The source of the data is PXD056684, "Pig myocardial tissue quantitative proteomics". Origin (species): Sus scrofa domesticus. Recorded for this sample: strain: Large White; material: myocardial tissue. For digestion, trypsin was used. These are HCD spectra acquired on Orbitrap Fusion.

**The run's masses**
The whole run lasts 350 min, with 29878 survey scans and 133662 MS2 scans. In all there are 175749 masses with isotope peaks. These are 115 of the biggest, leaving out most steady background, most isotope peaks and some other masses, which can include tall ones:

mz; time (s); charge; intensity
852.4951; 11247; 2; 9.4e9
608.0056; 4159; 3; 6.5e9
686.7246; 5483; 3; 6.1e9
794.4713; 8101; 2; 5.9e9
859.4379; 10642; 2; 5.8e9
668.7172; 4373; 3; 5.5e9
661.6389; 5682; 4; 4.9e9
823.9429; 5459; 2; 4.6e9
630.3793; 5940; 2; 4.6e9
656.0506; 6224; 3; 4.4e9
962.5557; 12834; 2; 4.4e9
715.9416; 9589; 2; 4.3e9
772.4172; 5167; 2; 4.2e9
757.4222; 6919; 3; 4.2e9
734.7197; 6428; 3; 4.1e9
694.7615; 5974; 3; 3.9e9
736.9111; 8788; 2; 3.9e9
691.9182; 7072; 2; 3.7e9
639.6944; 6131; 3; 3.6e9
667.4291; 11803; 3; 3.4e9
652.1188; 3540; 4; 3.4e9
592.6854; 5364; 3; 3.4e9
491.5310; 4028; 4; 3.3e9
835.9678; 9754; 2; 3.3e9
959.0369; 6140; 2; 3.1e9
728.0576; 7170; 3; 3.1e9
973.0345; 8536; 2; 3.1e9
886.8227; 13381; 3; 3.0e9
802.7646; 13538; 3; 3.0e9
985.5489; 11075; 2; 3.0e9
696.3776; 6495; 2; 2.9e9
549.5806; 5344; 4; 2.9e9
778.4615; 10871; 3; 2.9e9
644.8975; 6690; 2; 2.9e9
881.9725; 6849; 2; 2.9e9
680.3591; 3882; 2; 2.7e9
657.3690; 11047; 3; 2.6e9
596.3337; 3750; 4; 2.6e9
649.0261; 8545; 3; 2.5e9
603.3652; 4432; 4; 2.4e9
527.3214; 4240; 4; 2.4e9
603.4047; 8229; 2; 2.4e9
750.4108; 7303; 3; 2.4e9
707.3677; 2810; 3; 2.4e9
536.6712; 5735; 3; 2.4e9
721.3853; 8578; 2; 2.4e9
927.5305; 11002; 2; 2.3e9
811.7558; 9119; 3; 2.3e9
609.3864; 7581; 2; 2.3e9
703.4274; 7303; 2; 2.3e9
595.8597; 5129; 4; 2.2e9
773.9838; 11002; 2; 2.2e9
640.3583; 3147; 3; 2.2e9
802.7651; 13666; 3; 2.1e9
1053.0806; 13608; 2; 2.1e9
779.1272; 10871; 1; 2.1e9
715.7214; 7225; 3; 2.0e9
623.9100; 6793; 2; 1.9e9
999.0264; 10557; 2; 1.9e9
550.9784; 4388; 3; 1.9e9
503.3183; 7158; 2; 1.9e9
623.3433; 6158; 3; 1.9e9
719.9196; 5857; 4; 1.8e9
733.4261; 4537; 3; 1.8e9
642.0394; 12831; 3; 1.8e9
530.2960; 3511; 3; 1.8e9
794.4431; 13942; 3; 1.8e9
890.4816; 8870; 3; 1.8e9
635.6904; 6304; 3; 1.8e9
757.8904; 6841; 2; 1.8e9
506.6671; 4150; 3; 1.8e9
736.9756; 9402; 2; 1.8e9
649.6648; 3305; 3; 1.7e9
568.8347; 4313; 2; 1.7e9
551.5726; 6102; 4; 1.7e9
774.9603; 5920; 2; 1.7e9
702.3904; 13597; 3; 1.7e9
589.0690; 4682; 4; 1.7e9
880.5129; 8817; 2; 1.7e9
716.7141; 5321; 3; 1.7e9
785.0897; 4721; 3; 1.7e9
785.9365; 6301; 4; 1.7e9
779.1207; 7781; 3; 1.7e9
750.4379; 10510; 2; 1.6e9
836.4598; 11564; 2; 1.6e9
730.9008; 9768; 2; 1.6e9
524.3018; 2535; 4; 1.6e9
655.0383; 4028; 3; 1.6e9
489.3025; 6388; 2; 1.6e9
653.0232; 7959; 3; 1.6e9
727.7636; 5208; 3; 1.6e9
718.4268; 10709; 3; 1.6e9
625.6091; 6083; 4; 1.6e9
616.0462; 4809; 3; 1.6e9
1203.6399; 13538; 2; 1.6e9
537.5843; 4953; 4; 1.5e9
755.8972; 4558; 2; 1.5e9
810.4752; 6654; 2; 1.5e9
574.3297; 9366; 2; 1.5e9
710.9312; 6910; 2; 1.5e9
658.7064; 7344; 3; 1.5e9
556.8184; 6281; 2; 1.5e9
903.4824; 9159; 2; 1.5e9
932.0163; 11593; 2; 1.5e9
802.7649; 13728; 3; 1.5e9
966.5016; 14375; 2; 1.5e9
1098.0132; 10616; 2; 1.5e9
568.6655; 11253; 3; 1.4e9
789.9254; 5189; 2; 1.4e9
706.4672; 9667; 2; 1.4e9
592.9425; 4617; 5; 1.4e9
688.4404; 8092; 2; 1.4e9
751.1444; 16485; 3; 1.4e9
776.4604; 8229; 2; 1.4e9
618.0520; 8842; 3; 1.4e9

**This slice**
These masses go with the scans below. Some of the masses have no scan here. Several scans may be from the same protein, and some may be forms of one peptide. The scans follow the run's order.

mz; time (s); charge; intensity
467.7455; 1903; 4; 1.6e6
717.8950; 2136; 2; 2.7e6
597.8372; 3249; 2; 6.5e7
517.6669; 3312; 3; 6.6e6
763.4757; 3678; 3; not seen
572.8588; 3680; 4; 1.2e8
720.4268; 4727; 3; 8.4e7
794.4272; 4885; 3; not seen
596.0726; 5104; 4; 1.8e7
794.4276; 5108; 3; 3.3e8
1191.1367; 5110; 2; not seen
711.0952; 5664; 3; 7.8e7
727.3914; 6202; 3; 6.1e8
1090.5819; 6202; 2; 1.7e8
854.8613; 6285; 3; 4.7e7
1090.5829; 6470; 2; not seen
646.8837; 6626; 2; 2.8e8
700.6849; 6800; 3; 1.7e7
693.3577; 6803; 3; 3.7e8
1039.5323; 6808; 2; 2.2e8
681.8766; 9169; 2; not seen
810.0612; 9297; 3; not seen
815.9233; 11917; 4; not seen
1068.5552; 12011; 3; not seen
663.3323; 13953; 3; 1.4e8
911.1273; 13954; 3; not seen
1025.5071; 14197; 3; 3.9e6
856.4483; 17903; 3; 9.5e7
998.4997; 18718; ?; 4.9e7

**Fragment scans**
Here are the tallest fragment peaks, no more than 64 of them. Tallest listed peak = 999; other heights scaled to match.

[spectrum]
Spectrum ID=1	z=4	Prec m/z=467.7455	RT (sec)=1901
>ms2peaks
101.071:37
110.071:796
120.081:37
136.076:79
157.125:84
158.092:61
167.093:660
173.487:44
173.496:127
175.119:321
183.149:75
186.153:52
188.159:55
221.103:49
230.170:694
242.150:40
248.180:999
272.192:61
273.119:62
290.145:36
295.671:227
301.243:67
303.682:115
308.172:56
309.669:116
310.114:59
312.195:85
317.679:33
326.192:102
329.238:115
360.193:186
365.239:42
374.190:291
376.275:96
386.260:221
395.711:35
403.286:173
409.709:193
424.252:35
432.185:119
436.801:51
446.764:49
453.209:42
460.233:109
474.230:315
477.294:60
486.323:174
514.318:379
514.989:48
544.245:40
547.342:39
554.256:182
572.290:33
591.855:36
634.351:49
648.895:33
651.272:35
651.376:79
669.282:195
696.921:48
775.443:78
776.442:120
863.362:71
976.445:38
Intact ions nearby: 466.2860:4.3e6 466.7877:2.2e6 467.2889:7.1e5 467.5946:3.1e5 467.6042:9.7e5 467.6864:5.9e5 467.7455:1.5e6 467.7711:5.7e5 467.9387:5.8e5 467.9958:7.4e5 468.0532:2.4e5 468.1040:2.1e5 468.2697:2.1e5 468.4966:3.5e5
Fragment matches: 110.071 = imm H; 230.170 = tag ion; 514.318 = b3; 175.119 = y1; 386.260 = b2; 669.282 = y5; 554.256 = y4; 486.323 = a3; 432.185 = y6^2+; 329.238 = b1; 326.192 = b4^2+; 136.076 = imm Y; 651.376 = b4; 863.362 = y6; 301.243 = a1; 273.119 = y2-NH3; 158.092 = y1-NH3; 446.764 = b6^2+; 634.351 = b4-NH3; 453.209 = y3; 544.245 = y8-NH3^2+; 976.445 = y7; 101.071 = imm Q; 290.145 = y2; 651.272 = y5-H2O; 317.679 = b4-NH3^2+
Proposed peptides:
  (tmt)-VGQHLQLH(cam)DTYDR [0.75]
  something else [0.25]
Protein: Myosin-binding protein C, cardiac-type (A0A8D0S2S8), if the peptide is right

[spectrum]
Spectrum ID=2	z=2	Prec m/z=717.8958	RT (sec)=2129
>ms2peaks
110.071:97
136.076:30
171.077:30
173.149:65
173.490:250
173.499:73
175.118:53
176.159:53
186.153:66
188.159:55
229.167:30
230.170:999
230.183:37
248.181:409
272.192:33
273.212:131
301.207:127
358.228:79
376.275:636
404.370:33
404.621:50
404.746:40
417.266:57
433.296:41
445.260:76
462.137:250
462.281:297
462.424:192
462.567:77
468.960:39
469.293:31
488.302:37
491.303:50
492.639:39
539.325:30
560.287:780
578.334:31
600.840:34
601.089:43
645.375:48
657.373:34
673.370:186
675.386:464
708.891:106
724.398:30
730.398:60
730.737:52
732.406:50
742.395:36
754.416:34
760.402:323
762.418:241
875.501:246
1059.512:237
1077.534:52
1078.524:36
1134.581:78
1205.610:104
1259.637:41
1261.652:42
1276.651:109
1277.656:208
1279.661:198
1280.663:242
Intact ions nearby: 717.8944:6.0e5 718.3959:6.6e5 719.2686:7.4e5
Fragment matches: 230.170 = tag ion; 560.287 = b4; 376.275 = y1; 675.386 = y4; 760.402 = b6; 875.501 = y6; 762.418 = y5; 1059.512 = b9; 673.370 = b5; 273.212 = a1; 301.207 = b1; 708.891 = parent-H2O^2+; 358.228 = b2; 1134.581 = y9; 445.260 = b3; 417.266 = a3; 491.303 = y2; 732.406 = a6; 645.375 = a5; 742.395 = b6-H2O; 657.373 = y4-H2O; 578.334 = y3
Proposed peptides:
  (tmt)-AGSDISPSDK(tmt) [0.99]
Protein: Myosin-binding protein C, cardiac-type (A0A8D0S2S8)

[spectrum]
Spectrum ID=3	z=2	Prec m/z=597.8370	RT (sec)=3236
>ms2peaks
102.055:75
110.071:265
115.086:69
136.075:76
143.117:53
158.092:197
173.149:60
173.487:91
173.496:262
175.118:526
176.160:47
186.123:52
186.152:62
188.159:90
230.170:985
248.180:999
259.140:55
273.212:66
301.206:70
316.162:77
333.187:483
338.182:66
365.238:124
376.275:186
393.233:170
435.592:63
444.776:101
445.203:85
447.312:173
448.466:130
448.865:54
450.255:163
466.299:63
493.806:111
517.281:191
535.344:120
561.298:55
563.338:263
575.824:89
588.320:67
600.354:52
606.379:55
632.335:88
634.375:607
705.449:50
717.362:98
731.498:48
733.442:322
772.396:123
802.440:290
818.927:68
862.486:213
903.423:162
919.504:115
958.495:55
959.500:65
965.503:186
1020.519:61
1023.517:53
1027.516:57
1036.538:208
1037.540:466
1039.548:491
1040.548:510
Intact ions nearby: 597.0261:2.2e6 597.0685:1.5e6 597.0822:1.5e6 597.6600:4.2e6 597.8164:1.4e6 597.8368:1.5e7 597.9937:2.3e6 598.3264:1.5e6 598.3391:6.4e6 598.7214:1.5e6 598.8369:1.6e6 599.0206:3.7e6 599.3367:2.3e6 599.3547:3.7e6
Fragment matches: 230.170 = tag ion; 634.375 = b4; 175.118 = y1; 333.187 = y3; 733.442 = b5; 802.440 = y8; 563.338 = b3; 862.486 = b6; 158.092 = y1-NH3; 393.233 = b1; 450.255 = b2; 365.238 = a1; 535.344 = a3; 919.504 = b7; 632.335 = y6; 445.203 = y4-NH3; 316.162 = y3-NH3; 136.075 = imm Y; 102.055 = imm E; 606.379 = a4; 259.140 = y2-NH3; 561.298 = y5; 705.449 = a5
Proposed peptides:
  (tmt)-YGLAVEGTR [0.99]
Protein: Myosin-binding protein C, cardiac-type (A0A8D0S2S8)

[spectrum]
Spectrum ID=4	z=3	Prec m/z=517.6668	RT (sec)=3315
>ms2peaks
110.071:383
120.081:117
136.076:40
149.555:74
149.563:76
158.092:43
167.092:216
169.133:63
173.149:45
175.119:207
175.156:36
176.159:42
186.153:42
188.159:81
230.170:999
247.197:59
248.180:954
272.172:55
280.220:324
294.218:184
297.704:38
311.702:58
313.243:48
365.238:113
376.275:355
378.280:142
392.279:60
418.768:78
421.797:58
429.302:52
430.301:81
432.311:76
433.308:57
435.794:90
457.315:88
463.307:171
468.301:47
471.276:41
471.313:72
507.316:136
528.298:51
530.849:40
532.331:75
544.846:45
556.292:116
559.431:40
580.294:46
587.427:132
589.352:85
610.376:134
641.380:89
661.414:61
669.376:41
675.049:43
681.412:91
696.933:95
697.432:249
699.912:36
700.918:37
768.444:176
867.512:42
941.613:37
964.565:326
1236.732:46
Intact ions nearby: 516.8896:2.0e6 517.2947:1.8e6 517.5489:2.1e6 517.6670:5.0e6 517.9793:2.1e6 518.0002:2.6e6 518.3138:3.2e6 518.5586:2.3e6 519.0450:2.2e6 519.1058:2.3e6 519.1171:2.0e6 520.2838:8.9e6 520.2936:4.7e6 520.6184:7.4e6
Fragment matches: 230.170 = tag ion; 376.275 = y1; 964.565 = y7; 294.218 = b1^2+; 768.444 = y5; 463.307 = y2; 610.376 = y3; 587.427 = b1; 120.081 = imm F; 681.412 = y4; 435.794 = b4^2+; 471.313 = b5^2+; 392.279 = b3^2+; 544.846 = b6^2+; 867.512 = y6; 559.431 = a1; 941.613 = b5
Proposed peptides:
  (tmt)-K(tmt)PVSAFSK(tmt) [0.99]
Protein: Myosin-binding protein C, cardiac-type (A0A8D0S2S8)

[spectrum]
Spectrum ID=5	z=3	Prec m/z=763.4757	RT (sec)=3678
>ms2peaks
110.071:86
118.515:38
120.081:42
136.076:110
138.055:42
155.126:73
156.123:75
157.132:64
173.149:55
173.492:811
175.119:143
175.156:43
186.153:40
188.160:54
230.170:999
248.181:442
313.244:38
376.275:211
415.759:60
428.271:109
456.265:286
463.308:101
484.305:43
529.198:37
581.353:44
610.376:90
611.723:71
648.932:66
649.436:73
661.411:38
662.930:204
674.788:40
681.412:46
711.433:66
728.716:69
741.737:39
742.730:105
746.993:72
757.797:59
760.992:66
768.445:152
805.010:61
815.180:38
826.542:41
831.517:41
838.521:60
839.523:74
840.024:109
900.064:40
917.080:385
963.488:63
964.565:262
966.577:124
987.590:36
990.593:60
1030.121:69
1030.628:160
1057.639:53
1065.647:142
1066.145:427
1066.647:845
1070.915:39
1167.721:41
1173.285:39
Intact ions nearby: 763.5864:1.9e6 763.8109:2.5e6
Compared with scan 4, this peptide measures about 737.43 Da heavier. Shared peaks include that scan's y1, y2, y3, y4, y5 and y7. Shifted by that mass, divided by the ion's charge: that scan's b1^2+ to 662.930 (b6^2+ here), b3^2+ to 760.992 (b8^2+ here), b5^2+ to 840.024 (b10^2+ here).
Fragment matches: 230.170 = tag ion; 917.080 = y11^2+; 456.265 = b2; 964.565 = y7; 376.275 = y1; 662.930 = b6^2+; 768.445 = y5; 428.271 = a2; 840.024 = b10^2+; 463.308 = y2; 610.376 = y3; 611.723 = y11^3+; 760.992 = b8^2+; 757.797 = parent-NH3^3+; 681.412 = y4; 484.305 = b5^2+; 120.081 = imm F; 831.517 = b10-NH3^2+; 661.411 = y8^2+
Proposed peptides:
  (tmt)-PEPGK(tmt)K(tmt)PVSAFSK(tmt) [0.99]
Protein: Myosin-binding protein C, cardiac-type (A0A8D0S2S8)

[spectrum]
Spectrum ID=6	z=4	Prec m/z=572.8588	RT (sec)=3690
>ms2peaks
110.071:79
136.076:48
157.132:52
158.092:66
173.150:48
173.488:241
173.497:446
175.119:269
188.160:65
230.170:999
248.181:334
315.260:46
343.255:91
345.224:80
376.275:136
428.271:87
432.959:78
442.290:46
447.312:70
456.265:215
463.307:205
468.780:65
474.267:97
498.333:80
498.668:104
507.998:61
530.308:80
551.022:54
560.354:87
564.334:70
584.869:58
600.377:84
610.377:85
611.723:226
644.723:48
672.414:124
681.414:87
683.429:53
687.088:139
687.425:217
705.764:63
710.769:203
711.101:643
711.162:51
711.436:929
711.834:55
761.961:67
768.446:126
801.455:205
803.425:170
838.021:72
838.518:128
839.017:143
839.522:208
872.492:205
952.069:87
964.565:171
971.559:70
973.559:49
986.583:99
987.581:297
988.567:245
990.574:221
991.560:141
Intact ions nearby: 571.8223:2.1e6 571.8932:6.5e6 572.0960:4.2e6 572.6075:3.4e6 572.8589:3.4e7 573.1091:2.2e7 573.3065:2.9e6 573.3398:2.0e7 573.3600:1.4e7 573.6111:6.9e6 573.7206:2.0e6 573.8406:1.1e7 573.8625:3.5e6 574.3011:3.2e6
The same neutral mass as scan 5, in a different charge state and at about the same time. Recurring here: scan 5's b2, y1, y2, y3, y4, y5, y7 and y11^3+.
Fragment matches: 230.170 = tag ion; 611.723 = y11^3+; 456.265 = b2; 463.307 = y2; 964.565 = y7; 376.275 = y1; 768.446 = y5; 681.414 = y4; 428.271 = a2; 560.354 = b10^3+; 610.377 = y3; 442.290 = b6^3+
Proposed peptides:
  (tmt)-PEPGK(tmt)K(tmt)PVSAFSK(tmt) [0.99]
Protein: Myosin-binding protein C, cardiac-type (A0A8D0S2S8)

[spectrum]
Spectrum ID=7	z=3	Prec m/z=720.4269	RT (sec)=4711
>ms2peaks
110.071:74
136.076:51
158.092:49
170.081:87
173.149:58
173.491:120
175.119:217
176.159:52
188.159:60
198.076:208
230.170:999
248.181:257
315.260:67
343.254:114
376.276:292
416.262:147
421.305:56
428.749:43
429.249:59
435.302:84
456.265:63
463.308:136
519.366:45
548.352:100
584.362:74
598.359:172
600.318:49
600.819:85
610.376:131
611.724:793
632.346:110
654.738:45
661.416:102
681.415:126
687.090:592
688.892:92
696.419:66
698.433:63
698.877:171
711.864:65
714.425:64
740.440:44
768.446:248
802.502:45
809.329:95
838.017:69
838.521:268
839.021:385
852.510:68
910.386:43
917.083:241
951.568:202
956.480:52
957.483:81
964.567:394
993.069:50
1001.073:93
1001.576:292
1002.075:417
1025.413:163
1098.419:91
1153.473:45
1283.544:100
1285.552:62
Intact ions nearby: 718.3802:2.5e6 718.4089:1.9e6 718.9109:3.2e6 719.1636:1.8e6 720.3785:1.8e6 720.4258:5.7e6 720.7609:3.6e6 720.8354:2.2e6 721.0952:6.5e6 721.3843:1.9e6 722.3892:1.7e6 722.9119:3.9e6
Relative to scan 5, this peptide measures about 129.15 Da lighter. Recurring here: scan 5's b2, y1, y2, y3, y4, y5, y7 and y8^2+. Shifted by that mass, divided by the ion's charge: that scan's b6^2+ to 598.359, b8^2+ to 696.419, y11^2+ to 852.510.
Fragment matches: 230.170 = tag ion; 964.567 = y7; 376.276 = y1; 768.446 = y5; 598.359 = b6^2+; 463.308 = y2; 610.376 = y3; 681.415 = y4; 661.416 = y8^2+; 852.510 = y11^2+; 696.419 = b8^2+; 714.425 = parent-H2O^3+; 456.265 = b2
Proposed peptides:
  (tmt)-PEPGK(succ)K(tmt)PVSAFSK(tmt) [0.85]
  something else [0.15]
Protein: Myosin-binding protein C, cardiac-type (A0A8D0S2S8)

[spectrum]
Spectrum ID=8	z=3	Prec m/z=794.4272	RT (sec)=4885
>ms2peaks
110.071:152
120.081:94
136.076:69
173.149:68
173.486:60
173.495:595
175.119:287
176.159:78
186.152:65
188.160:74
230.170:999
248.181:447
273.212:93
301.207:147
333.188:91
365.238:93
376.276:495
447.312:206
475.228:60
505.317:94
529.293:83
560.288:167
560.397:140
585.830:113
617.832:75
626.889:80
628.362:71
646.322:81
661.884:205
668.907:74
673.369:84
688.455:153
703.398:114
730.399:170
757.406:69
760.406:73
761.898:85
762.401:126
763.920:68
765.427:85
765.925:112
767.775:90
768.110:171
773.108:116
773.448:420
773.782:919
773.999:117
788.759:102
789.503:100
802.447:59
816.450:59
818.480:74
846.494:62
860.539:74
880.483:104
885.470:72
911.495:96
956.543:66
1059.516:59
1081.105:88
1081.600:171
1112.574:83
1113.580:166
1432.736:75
Compared with scan 2, this peptide measures about 946.48 Da heavier. Recurring here: scan 2's b1, b4, b5, b6 and b9.
Fragment matches: 230.170 = tag ion; 175.119 = y1; 661.884 = y10^2+; 560.288 = b4; 301.207 = b1; 788.759 = parent-NH3^3+; 911.495 = y15^2+; 273.212 = a1; 333.188 = y3; 673.369 = b5; 760.406 = b6; 136.076 = imm Y; 1059.516 = b9; 802.447 = y8
Proposed peptides:
  (tmt)-AGSDISPSDK(tmt)YGLAVEGTR [0.90]
Protein: Myosin-binding protein C, cardiac-type (A0A8D0S2S8)

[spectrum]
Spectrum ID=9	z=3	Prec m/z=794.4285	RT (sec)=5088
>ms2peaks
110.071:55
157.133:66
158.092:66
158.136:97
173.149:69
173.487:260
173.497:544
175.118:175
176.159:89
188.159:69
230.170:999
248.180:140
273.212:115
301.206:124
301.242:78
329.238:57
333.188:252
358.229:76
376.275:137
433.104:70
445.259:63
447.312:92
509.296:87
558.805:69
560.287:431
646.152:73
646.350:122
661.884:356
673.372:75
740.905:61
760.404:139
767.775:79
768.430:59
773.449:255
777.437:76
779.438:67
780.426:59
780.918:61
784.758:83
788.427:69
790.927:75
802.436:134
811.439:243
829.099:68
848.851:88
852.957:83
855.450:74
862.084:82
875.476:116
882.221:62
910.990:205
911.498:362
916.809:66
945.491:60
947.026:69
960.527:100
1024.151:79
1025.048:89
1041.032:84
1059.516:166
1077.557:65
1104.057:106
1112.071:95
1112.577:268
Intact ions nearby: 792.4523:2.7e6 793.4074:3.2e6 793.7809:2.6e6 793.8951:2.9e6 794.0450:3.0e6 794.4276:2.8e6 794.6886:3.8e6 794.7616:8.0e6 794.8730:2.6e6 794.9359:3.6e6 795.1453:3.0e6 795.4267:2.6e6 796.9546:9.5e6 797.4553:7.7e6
The same precursor as scan 8, but 3 min later. Shared peaks include scan 8's b5, b6, b9, y1, y3, y8, y10^2+ and y15^2+.
Fragment matches: 230.170 = tag ion; 560.287 = b4; 911.498 = y15^2+; 661.884 = y10^2+; 333.188 = y3; 811.439 = y13^2+; 910.990 = b14^2+; 175.118 = y1; 1059.516 = b9; 760.404 = b6; 802.436 = y8; 301.206 = b1; 875.476 = b13^2+; 273.212 = a1; 960.527 = b15^2+; 1025.048 = b16^2+; 1041.032 = y18^2+; 358.229 = b2; 673.372 = b5; 788.427 = parent-H2O^3+; 158.092 = y1-NH3; 445.259 = b3
Proposed peptides:
  (tmt)-AGSDISPSDK(tmt)YGLAVEGTR [0.99]
Protein: Myosin-binding protein C, cardiac-type (A0A8D0S2S8)

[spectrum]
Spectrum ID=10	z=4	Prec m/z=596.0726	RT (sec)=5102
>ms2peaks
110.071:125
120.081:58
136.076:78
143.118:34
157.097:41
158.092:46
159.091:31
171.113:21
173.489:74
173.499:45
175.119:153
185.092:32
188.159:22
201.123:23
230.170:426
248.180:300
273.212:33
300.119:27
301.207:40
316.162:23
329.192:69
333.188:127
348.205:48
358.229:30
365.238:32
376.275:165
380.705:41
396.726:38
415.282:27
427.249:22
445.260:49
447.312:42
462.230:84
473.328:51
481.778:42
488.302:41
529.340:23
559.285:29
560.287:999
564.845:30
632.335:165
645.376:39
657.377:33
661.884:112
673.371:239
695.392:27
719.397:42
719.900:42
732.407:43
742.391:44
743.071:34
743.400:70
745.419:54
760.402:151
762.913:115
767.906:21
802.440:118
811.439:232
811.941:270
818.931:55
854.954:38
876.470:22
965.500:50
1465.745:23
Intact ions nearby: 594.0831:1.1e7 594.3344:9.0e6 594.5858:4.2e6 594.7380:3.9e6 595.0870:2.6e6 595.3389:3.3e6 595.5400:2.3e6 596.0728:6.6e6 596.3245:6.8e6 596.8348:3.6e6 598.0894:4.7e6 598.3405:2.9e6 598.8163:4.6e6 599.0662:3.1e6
The same neutral mass as scan 8, in a different charge state, but 4 min later. The peaks in common include that scan's b1, b4, b5, b6, y1, y3, y8 and y10^2+.
Fragment matches: 560.287 = b4; 230.170 = tag ion; 811.941 = y13^2+ iso1; 673.371 = b5; 811.439 = y13^2+; 632.335 = y6; 175.119 = y1; 760.402 = b6; 333.188 = y3; 802.440 = y8; 762.913 = y12^2+; 661.884 = y10^2+; 462.230 = y4; 136.076 = imm Y; 818.931 = b12^2+; 745.419 = y7; 965.500 = y9; 445.260 = b3; 158.092 = y1-NH3; 742.391 = b6-H2O; 732.407 = a6; 719.900 = y11^2+ iso1; 719.397 = y11^2+; 157.097 = internal-SP-CO; 301.207 = b1; 645.376 = a5; 854.954 = y14^2+; 143.118 = internal-GL-CO; 657.377 = internal-PSDK(tmt); 273.212 = a1; 185.092 = internal-SP; 358.229 = b2; 300.119 = internal-PSD; 316.162 = y3-NH3; 201.123 = internal-IS; 427.249 = b3-H2O; 171.113 = internal-GL
Proposed peptides:
  (tmt)-AGSDISPSDK(tmt)YGLAVEGTR [0.99]
Protein: Myosin-binding protein C, cardiac-type (A0A8D0S2S8)

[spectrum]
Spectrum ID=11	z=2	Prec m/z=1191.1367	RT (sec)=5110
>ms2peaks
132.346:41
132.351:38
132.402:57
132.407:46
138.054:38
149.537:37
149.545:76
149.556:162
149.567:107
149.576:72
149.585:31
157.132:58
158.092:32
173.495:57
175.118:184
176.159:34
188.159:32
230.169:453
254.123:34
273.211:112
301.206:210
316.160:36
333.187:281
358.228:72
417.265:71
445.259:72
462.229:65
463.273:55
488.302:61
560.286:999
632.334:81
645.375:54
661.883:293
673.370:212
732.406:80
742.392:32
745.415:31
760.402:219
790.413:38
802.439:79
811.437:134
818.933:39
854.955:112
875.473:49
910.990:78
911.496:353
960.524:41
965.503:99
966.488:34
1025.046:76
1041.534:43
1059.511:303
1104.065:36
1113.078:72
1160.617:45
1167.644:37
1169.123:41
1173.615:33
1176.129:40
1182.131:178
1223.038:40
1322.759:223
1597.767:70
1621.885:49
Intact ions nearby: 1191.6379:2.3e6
The same neutral mass as scan 8, in a different charge state, but 4 min later. The peaks in common include that scan's b5, b6, b9, y1, y3, y8, y10^2+ and y15^2+.
Fragment matches: 560.286 = b4; 230.169 = tag ion; 911.496 = y15^2+; 1059.511 = b9; 661.883 = y10^2+; 333.187 = y3; 1322.759 = y10; 760.402 = b6; 673.370 = b5; 301.206 = b1; 175.118 = y1; 1182.131 = parent-H2O^2+; 811.437 = y13^2+; 273.211 = a1; 854.955 = y14^2+; 965.503 = y9; 632.334 = y6; 732.406 = a6; 802.439 = y8; 910.990 = b14^2+; 1025.046 = b16^2+; 358.228 = b2; 445.259 = b3; 417.265 = a3; 462.229 = y4; 645.375 = a5; 875.473 = b13^2+; 960.524 = b15^2+; 818.933 = b12^2+; 790.413 = b11^2+; 316.160 = y3-NH3; 742.392 = b6-H2O; 158.092 = y1-NH3; 745.415 = y7
Proposed peptides:
  (tmt)-AGSDISPSDK(tmt)YGLAVEGTR [0.99]
Protein: Myosin-binding protein C, cardiac-type (A0A8D0S2S8)

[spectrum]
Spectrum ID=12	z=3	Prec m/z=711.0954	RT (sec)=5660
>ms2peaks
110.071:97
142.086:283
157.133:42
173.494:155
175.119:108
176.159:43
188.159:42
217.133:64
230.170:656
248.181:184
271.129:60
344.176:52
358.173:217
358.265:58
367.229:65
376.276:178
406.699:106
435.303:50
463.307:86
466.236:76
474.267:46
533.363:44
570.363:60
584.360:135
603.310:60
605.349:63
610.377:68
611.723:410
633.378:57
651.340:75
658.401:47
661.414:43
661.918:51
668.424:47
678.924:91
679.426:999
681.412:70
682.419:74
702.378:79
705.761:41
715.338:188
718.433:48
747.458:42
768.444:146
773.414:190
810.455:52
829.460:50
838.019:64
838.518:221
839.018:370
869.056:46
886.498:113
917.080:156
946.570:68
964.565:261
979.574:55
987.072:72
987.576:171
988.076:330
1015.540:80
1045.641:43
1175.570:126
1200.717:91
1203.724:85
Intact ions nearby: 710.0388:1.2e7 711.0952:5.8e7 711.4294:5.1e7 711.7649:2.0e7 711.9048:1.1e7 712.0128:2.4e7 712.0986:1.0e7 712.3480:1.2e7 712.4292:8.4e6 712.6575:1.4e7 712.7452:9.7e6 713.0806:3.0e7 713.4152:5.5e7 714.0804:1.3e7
Compared with scan 5, this peptide measures about 157.14 Da lighter. Shared peaks include that scan's y1, y2, y3, y4, y5, y7 and y8^2+. Moved by the same mass, divided by the ion's charge: that scan's b6^2+ to 584.360, b8^2+ to 682.419, y11^2+ to 838.518.
Fragment matches: 230.170 = tag ion; 839.018 = y11^2+ iso1; 964.565 = y7; 838.518 = y11^2+; 376.276 = y1; 768.444 = y5; 584.360 = b6^2+; 463.307 = y2; 682.419 = b8^2+; 681.412 = y4; 610.377 = y3; 358.265 = y1-H2O; 810.455 = b5; 661.918 = y8^2+ iso1; 661.414 = y8^2+
Proposed peptides:
  (tmt)-PEPGK(lac)K(tmt)PVSAFSK(tmt) [0.70]
  something else [0.30]
Protein: Myosin-binding protein C, cardiac-type (A0A8D0S2S8), if the peptide is right

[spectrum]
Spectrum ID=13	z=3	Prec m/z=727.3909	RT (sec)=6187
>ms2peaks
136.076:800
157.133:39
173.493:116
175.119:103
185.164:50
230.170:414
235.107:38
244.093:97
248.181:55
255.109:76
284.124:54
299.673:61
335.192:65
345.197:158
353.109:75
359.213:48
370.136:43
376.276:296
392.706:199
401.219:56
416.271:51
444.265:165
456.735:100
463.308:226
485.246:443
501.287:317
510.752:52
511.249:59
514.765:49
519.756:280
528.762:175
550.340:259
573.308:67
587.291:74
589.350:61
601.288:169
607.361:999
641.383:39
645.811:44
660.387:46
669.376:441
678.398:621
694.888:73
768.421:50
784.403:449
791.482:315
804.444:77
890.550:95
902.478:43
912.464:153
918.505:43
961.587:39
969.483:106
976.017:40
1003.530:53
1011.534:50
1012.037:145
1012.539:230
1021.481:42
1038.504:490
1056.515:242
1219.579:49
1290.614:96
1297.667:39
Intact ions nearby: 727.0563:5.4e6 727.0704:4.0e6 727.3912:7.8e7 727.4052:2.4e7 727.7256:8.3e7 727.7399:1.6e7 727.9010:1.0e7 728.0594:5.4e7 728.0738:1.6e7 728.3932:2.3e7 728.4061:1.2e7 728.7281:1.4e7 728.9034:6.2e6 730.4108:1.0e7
Fragment matches: 607.361 = y4; 136.076 = imm Y; 678.398 = y5; 1038.504 = b9-H2O; 784.403 = b6; 669.376 = b5; 230.170 = tag ion; 501.287 = b3; 791.482 = y6; 376.276 = y1; 550.340 = y3; 1056.515 = b9; 463.308 = y2; 444.265 = b2; 345.197 = b1; 912.464 = b7; 969.483 = b8; 244.093 = internal-DQ; 1290.614 = b11; 890.550 = y7; 589.350 = y4-H2O; 284.124 = internal-PAD; 416.271 = a2; 1219.579 = b10; 660.387 = y5-H2O; 961.587 = y8; 641.383 = a5; 235.107 = internal-YA
Proposed peptides:
  (tmt)-DVGPADQGSYAVIAGSSK(tmt) [0.99]
Protein: Myosin-binding protein C, cardiac-type (A0A8D0S2S8)

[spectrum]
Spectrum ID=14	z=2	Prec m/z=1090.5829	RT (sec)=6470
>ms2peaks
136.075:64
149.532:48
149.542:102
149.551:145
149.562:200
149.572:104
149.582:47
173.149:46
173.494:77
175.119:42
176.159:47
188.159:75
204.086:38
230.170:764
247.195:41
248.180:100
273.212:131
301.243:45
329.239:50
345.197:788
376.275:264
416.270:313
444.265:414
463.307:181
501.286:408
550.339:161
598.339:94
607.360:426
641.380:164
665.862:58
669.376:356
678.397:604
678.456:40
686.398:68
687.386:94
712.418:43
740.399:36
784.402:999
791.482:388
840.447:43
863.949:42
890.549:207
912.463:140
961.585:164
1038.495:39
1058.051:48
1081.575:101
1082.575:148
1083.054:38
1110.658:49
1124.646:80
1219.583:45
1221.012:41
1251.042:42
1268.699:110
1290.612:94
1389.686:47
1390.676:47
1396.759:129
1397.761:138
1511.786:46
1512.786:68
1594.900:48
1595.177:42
Same neutral mass as scan 13, in a different charge state, but 5 min later. Recurring here: scan 13's y1, y2, y3, y4, y5, y6, y7 and y8.
Fragment matches: 784.402 = b6; 345.197 = b1; 230.170 = tag ion; 678.397 = y5; 607.360 = y4; 444.265 = b2; 501.286 = b3; 791.482 = y6; 669.376 = b5; 416.270 = a2; 376.275 = y1; 890.549 = y7; 463.307 = y2; 641.380 = a5; 961.585 = y8; 550.339 = y3; 912.463 = b7; 1397.761 = y12 iso1; 1396.759 = y12; 1268.699 = y11; 1081.575 = parent-H2O^2+; 598.339 = b4; 1290.612 = b11; 1124.646 = y9; 1512.786 = y13 iso1; 136.075 = imm Y; 1389.686 = b12; 1511.786 = y13; 1219.583 = b10; 840.447 = y15^2+; 1038.495 = b9-H2O
Proposed peptides:
  (tmt)-DVGPADQGSYAVIAGSSK(tmt) [0.99]
Protein: Myosin-binding protein C, cardiac-type (A0A8D0S2S8)

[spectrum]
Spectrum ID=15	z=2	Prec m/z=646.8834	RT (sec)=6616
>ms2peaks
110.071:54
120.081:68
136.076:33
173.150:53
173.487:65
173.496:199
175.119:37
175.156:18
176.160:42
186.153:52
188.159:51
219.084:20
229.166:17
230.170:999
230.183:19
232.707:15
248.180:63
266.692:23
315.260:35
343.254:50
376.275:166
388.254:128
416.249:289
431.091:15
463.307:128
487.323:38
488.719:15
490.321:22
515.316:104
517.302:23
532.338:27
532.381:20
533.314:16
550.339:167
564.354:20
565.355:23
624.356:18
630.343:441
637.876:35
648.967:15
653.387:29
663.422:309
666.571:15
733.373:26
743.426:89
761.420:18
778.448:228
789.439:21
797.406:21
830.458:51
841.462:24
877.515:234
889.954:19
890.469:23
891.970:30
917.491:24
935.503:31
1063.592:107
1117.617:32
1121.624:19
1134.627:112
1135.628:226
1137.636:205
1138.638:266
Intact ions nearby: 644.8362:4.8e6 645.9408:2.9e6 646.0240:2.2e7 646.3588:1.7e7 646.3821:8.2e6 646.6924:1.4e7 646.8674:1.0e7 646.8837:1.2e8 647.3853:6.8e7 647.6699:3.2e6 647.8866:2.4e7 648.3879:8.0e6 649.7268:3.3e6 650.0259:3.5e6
Fragment matches: 230.170 = tag ion; 630.343 = b3; 663.422 = y4; 416.249 = b1; 877.515 = y6; 778.448 = y5; 550.339 = y3; 376.275 = y1; 388.254 = a1; 463.307 = y2; 515.316 = b2; 743.426 = b4; 830.458 = b5; 487.323 = a2; 637.876 = parent-H2O^2+; 917.491 = b6; 761.420 = y5-NH3; 533.314 = y3-NH3
Proposed peptides:
  (tmt)-WVDLSSK(tmt) [0.99]
Protein: Myosin-binding protein C, cardiac-type (A0A8D0S2S8)

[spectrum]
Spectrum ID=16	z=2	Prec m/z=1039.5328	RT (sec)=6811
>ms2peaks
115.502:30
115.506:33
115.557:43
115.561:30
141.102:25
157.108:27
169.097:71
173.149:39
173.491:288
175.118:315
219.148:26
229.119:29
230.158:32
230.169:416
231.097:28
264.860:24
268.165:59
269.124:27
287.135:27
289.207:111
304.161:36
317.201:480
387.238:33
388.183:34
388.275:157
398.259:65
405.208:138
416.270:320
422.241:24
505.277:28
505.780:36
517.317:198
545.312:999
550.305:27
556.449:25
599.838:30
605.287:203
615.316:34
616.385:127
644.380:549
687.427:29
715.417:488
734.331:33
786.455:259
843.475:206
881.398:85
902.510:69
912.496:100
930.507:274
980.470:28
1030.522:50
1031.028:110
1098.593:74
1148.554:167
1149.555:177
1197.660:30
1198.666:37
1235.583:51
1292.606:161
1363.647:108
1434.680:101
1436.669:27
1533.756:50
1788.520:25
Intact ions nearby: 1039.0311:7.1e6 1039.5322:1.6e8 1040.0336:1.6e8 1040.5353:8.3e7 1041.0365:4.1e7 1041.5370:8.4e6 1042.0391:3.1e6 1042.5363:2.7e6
Fragment matches: 545.312 = b3; 644.380 = b4; 715.417 = b5; 317.201 = b1; 230.169 = tag ion; 416.270 = b2; 175.118 = y1; 930.507 = b8; 786.455 = b6; 843.475 = b7; 605.287 = y5; 517.317 = a3; 1149.555 = y10 iso1; 1148.554 = y10; 1292.606 = y12; 388.275 = a2; 405.208 = y3; 616.385 = a4; 289.207 = a1; 1031.028 = parent-H2O^2+ iso1; 1363.647 = y13; 1434.680 = y14; 912.496 = b8-H2O; 881.398 = y7; 1098.593 = b10; 169.097 = internal-PA; 902.510 = a8; 398.259 = b2-H2O; 268.165 = internal-PAV; 1235.583 = y11; 1030.522 = parent-H2O^2+; 1533.756 = y15; 1198.666 = b11 iso1; 304.161 = y2; 615.316 = internal-PAVFEA; 388.183 = y3-NH3; 734.331 = y6; 1197.660 = b11; 229.119 = internal-VE; 687.427 = a5; 231.097 = internal-ET; 980.470 = y8; 287.135 = y2-NH3; 157.108 = y1-H2O; 141.102 = internal-PA-CO
Proposed peptides:
  (tmt)-SVEVAAGSPAVFEAETER [0.99]
Protein: Myosin-binding protein C, cardiac-type (A0A8D0S2S8)

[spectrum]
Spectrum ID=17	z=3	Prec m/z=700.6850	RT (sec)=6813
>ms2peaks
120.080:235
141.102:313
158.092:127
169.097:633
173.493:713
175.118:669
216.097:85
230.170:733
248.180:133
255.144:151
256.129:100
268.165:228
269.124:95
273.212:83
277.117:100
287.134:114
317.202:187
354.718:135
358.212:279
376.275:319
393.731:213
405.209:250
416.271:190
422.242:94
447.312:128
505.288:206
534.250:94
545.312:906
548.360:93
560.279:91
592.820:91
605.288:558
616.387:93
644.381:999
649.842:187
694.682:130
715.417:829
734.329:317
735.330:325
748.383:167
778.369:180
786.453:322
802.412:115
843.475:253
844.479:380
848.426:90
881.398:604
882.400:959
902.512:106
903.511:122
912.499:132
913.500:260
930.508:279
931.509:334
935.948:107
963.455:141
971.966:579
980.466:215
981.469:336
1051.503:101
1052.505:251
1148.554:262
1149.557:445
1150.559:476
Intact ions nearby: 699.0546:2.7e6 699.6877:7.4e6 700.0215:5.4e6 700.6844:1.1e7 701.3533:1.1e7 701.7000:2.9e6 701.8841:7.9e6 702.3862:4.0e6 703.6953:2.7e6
Fragment matches: none made
Proposed peptides: unassigned

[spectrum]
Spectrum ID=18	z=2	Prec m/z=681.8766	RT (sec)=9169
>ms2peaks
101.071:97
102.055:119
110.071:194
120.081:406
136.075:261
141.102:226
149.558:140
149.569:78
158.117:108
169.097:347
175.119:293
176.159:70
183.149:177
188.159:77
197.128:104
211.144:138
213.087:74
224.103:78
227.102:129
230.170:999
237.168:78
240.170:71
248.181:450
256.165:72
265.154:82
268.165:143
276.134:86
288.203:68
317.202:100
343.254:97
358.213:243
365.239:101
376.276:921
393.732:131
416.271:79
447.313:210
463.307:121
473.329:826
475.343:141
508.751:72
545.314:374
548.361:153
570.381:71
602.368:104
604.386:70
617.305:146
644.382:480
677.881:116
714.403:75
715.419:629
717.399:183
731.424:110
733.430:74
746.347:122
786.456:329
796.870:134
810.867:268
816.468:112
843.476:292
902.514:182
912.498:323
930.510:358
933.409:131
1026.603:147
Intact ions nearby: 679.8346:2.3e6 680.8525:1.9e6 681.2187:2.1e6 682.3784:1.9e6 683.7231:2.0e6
Compared with scan 16, the neutral mass is about 715.31 Da lighter. Shared peaks include scan 16's b1, b2, b3, b4, b5, b6, b7 and b8. Moved by the same mass: that scan's y8 to 265.154 (y2 here).
Fragment matches: 230.170 = tag ion; 715.419 = b5; 644.382 = b4; 120.081 = imm F; 545.314 = b3; 930.510 = b8; 786.456 = b6; 912.498 = b8-H2O; 843.476 = b7; 902.514 = a8; 268.165 = internal-PAV; 102.055 = imm E; 317.202 = b1; 265.154 = y2; 416.271 = b2
Proposed peptides:
  (tmt)-SVEVAAGSPAVF [0.99]
Protein: Myosin-binding protein C, cardiac-type (A0A8D0S2S8)

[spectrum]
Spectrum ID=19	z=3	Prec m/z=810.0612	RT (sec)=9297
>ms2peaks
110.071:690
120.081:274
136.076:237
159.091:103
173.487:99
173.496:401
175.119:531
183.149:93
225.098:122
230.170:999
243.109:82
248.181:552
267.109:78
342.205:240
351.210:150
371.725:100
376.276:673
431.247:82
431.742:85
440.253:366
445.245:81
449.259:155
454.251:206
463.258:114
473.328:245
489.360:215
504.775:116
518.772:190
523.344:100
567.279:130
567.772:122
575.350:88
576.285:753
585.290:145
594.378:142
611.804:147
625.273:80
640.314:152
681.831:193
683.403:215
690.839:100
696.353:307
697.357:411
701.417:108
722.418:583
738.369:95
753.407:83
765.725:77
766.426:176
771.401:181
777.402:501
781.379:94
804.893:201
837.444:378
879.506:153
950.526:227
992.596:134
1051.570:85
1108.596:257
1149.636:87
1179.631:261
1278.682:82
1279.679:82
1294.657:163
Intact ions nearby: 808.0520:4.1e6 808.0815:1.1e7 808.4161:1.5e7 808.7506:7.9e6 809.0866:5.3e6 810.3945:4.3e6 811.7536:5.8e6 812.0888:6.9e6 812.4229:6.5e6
Fragment matches: 230.170 = tag ion; 576.285 = b8-H3PO4^2+; 110.071 = imm H; 722.418 = y6; 175.119 = y1; 777.402 = parent-H3PO4^3+; 837.444 = y7; 120.081 = imm F; 1179.631 = y11; 1108.596 = y10; 342.205 = b4-H2O^2+; 950.526 = y8; 683.403 = b4-H2O; 454.251 = b6-H3PO4^2+; 804.893 = b13-H3PO4^2+; 518.772 = b7-H3PO4^2+; 1294.657 = y12; 640.314 = b10-H3PO4^2+; 351.210 = b4^2+; 611.804 = b9-H3PO4^2+; 701.417 = b4; 690.839 = b11-H3PO4^2+; 575.350 = y5; 1051.570 = y9; 625.273 = b8^2+; 267.109 = internal-HE
Proposed peptides:
  (tmt)-RISDS(ph)HEDAGTLDFSSLLR [0.50]
  (tmt)-RIS(ph)DSHEDAGTLDFSSLLR [0.45]
Protein: Myosin-binding protein C, cardiac-type (A0A8D0S2S8)

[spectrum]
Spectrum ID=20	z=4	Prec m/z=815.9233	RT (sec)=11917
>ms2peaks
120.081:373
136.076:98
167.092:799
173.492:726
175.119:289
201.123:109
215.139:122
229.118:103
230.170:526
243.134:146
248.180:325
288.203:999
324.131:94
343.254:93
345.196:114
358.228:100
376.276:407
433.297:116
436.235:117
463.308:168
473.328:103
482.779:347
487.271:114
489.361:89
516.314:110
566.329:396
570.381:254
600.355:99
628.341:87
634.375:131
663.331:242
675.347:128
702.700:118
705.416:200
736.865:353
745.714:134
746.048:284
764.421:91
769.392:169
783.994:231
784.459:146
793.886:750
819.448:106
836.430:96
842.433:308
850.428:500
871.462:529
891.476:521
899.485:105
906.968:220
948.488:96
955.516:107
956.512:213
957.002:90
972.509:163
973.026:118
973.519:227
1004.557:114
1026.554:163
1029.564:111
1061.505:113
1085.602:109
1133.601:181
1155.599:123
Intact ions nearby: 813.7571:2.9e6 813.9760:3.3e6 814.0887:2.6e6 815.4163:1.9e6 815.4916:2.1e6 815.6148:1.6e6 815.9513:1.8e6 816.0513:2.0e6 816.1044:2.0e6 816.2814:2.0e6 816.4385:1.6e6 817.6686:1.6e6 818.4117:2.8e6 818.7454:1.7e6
Fragment matches: 288.203 = y2; 793.886 = b9^2+; 230.170 = tag ion; 850.428 = b10^2+; 120.081 = imm F; 736.865 = b8^2+; 482.779 = b4^2+; 842.433 = y8; 175.119 = y1; 746.048 = b14^3+ iso1; 663.331 = b7^2+; 906.968 = b11^2+; 956.512 = b12^2+; 769.392 = b15^3+; 1026.554 = y10; 745.714 = b14^3+; 675.347 = y12^2+; 1155.599 = y11; 702.700 = b13^3+; 345.196 = b1; 516.314 = y4; 955.516 = y9
Proposed peptides:
  (tmt)-DK(tmt)FDSC(cam)NFNLIVH(cam)EAIGPGDLDLR [0.75]
  something else [0.25]
Protein: Myosin-binding protein C, cardiac-type (A0A8D0S2S8), if the peptide is right

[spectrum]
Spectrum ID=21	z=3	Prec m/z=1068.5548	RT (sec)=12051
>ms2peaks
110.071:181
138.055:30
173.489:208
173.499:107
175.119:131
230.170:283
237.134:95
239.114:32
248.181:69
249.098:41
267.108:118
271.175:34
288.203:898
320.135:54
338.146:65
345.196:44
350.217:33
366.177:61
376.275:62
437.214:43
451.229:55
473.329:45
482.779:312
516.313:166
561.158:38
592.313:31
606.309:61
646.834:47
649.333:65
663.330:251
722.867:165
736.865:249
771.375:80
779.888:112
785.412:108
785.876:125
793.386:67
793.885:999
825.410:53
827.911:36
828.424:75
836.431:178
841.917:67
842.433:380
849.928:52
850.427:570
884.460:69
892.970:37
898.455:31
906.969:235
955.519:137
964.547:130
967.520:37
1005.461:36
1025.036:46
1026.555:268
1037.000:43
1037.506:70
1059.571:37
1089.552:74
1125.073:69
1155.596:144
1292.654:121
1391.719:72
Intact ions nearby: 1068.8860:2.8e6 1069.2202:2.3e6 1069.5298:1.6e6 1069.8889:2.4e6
Fragment matches: 793.885 = b9^2+; 288.203 = y2; 850.427 = b10^2+; 842.433 = y8; 482.779 = b4^2+; 230.170 = tag ion; 1026.555 = y10; 663.330 = b7^2+; 736.865 = b8^2+; 906.969 = b11^2+; 110.071 = imm H; 516.313 = y4; 1155.596 = y11; 955.519 = y9; 175.119 = y1; 964.547 = b4; 1292.654 = y12; 267.108 = internal-HE; 785.412 = y7; 237.134 = internal-VH; 1089.552 = b14^2+; 1391.719 = y13; 1125.073 = b15^2+; 841.917 = b10-NH3^2+; 338.146 = internal-HEA; 366.177 = internal-VHE; 606.309 = b6^2+; 451.229 = internal-HEAI; 320.135 = internal-HEA-H2O; 825.410 = y8-NH3; 646.834 = y12^2+; 1025.036 = b13^2+; 345.196 = b1; 437.214 = internal-VHEA; 249.098 = internal-HE-H2O; 271.175 = y2-NH3; 350.217 = internal-IVH; 239.114 = internal-HE-CO; 898.455 = b11-NH3^2+
Proposed peptides:
  (tmt)-DK(tmt)FDSC(cam)NFNLIVHEAIGPGDLDLR [0.99]
Protein: Myosin-binding protein C, cardiac-type (A0A8D0S2S8)

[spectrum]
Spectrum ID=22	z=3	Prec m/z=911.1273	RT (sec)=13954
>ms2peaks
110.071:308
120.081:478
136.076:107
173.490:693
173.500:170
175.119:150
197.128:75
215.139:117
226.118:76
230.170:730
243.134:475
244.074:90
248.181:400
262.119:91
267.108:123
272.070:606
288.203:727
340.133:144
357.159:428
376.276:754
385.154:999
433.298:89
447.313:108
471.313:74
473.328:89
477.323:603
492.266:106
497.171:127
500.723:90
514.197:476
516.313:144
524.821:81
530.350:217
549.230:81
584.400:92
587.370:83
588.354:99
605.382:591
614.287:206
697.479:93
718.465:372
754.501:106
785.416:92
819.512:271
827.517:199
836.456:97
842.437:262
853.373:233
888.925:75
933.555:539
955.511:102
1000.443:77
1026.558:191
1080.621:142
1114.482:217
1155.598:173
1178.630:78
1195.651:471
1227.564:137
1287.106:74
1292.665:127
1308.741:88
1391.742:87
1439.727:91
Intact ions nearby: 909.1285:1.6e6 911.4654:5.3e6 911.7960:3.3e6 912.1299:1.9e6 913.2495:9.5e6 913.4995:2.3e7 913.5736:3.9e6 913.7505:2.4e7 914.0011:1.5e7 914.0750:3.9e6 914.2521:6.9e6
Relative to scan 21, the neutral mass is about 472.28 Da lighter. The peaks in common include that scan's y4, y7, y8, y9, y10, y11, y12 and y13. Moved by the same mass, divided by the ion's charge: that scan's b4 to 492.266 (b2 here), b15^2+ to 888.925 (b13^2+ here).
Fragment matches: 230.170 = tag ion; 288.203 = y2; 120.081 = imm F; 110.071 = imm H; 842.437 = y8; 853.373 = b5; 1114.482 = b7; 1026.558 = y10; 1155.598 = y11; 175.119 = y1; 516.313 = y4; 1227.564 = b8; 1292.665 = y12; 492.266 = b2; 955.511 = y9; 785.416 = y7; 1439.727 = b10; 1391.742 = y13; 1000.443 = b6; 888.925 = b13^2+
Proposed peptides:
  (tmt)-FDSC(cam)NFNLIVHEAIGPGDLDLR [0.99]
Protein: Myosin-binding protein C, cardiac-type (A0A8D0S2S8)

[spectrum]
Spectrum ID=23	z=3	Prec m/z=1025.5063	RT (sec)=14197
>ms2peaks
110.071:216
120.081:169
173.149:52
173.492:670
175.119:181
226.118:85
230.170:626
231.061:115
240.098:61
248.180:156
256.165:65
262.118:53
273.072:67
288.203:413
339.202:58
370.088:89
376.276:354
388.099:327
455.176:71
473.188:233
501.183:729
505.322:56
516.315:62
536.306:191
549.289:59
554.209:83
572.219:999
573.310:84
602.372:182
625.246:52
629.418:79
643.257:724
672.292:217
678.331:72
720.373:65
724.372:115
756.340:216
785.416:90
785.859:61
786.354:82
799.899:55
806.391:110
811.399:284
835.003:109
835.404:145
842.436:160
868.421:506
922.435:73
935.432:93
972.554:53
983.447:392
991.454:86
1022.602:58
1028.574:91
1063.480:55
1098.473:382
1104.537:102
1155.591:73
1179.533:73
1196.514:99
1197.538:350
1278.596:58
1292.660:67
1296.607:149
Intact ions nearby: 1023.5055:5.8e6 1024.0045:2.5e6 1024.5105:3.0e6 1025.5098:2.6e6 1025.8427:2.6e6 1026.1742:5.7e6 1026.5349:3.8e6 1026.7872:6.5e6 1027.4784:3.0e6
Against scan 21, the neutral mass is about 129.15 Da lighter. Shared peaks include that scan's y1, y2, y4, y7, y8, y11 and y12. Moved by the same mass, divided by the ion's charge: that scan's b4 to 835.404, b8^2+ to 672.292, b10^2+ to 785.859.
Fragment matches: 230.170 = tag ion; 288.203 = y2; 672.292 = b8^2+; 110.071 = imm H; 175.119 = y1; 120.081 = imm F; 842.436 = y8; 835.404 = b4; 1196.514 = b7; 785.416 = y7; 573.310 = b2; 786.354 = b10^2+ iso1; 1155.591 = y11; 922.435 = b5; 1292.660 = y12; 720.373 = b3; 516.315 = y4; 785.859 = b10^2+
Proposed peptides:
  (tmt)-DK(succ)FDSC(cam)NFNLIVHEAIGPGDLDLR [0.80]
  something else [0.20]
Protein: Myosin-binding protein C, cardiac-type (A0A8D0S2S8), if the peptide is right

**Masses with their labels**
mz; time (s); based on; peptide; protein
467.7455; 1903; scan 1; (tmt)-VGQHLQLH(cam)DTYDR (uncertain); Myosin-binding protein C, cardiac-type (A0A8D0S2S8), if the peptide is right
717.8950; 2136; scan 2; (tmt)-AGSDISPSDK(tmt); Myosin-binding protein C, cardiac-type (A0A8D0S2S8)
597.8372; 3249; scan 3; (tmt)-YGLAVEGTR; Myosin-binding protein C, cardiac-type (A0A8D0S2S8)
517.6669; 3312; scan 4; (tmt)-K(tmt)PVSAFSK(tmt); Myosin-binding protein C, cardiac-type (A0A8D0S2S8)
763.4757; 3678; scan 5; (tmt)-PEPGK(tmt)K(tmt)PVSAFSK(tmt); Myosin-binding protein C, cardiac-type (A0A8D0S2S8)
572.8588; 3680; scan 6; (tmt)-PEPGK(tmt)K(tmt)PVSAFSK(tmt); Myosin-binding protein C, cardiac-type (A0A8D0S2S8)
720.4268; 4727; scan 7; (tmt)-PEPGK(succ)K(tmt)PVSAFSK(tmt); Myosin-binding protein C, cardiac-type (A0A8D0S2S8)
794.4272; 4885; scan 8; (tmt)-AGSDISPSDK(tmt)YGLAVEGTR; Myosin-binding protein C, cardiac-type (A0A8D0S2S8)
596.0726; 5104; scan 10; (tmt)-AGSDISPSDK(tmt)YGLAVEGTR; Myosin-binding protein C, cardiac-type (A0A8D0S2S8)
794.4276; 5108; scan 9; (tmt)-AGSDISPSDK(tmt)YGLAVEGTR; Myosin-binding protein C, cardiac-type (A0A8D0S2S8)
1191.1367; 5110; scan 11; (tmt)-AGSDISPSDK(tmt)YGLAVEGTR; Myosin-binding protein C, cardiac-type (A0A8D0S2S8)
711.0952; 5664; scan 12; (tmt)-PEPGK(lac)K(tmt)PVSAFSK(tmt) (uncertain); Myosin-binding protein C, cardiac-type (A0A8D0S2S8), if the peptide is right
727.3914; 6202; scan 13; (tmt)-DVGPADQGSYAVIAGSSK(tmt); Myosin-binding protein C, cardiac-type (A0A8D0S2S8)
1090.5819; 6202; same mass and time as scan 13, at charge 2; (tmt)-DVGPADQGSYAVIAGSSK(tmt); Myosin-binding protein C, cardiac-type (A0A8D0S2S8)
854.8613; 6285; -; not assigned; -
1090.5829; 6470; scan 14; (tmt)-DVGPADQGSYAVIAGSSK(tmt); Myosin-binding protein C, cardiac-type (A0A8D0S2S8)
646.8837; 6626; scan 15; (tmt)-WVDLSSK(tmt); Myosin-binding protein C, cardiac-type (A0A8D0S2S8)
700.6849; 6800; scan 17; not assigned; -
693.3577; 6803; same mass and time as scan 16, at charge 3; (tmt)-SVEVAAGSPAVFEAETER; Myosin-binding protein C, cardiac-type (A0A8D0S2S8)
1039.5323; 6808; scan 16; (tmt)-SVEVAAGSPAVFEAETER; Myosin-binding protein C, cardiac-type (A0A8D0S2S8)
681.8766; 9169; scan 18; (tmt)-SVEVAAGSPAVF; Myosin-binding protein C, cardiac-type (A0A8D0S2S8)
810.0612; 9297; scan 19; (tmt)-RISDS(ph)HEDAGTLDFSSLLR (site uncertain); Myosin-binding protein C, cardiac-type (A0A8D0S2S8)
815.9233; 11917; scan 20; (tmt)-DK(tmt)FDSC(cam)NFNLIVH(cam)EAIGPGDLDLR (uncertain); Myosin-binding protein C, cardiac-type (A0A8D0S2S8), if the peptide is right
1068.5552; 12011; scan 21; (tmt)-DK(tmt)FDSC(cam)NFNLIVHEAIGPGDLDLR; Myosin-binding protein C, cardiac-type (A0A8D0S2S8)
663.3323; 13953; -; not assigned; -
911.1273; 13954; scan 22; (tmt)-FDSC(cam)NFNLIVHEAIGPGDLDLR; Myosin-binding protein C, cardiac-type (A0A8D0S2S8)
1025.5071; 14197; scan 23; (tmt)-DK(succ)FDSC(cam)NFNLIVHEAIGPGDLDLR (uncertain); Myosin-binding protein C, cardiac-type (A0A8D0S2S8), if the peptide is right
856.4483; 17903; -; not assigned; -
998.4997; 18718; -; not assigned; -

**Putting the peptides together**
- Scans 2, 3, 4, 5, 6, 7, 8, 9, 10, 11, 13, 14, 15, 16, 18, 19, 21 and 22: 12 peptides of Myosin-binding protein C, cardiac-type (A0A8D0S2S8). These scans cover residues 2-14, 18-35, 45-63, 70-87, 194-200, 243-266 and 280-298 of its 1274 residues. Scans 1, 12, 20 and 23 may belong here too.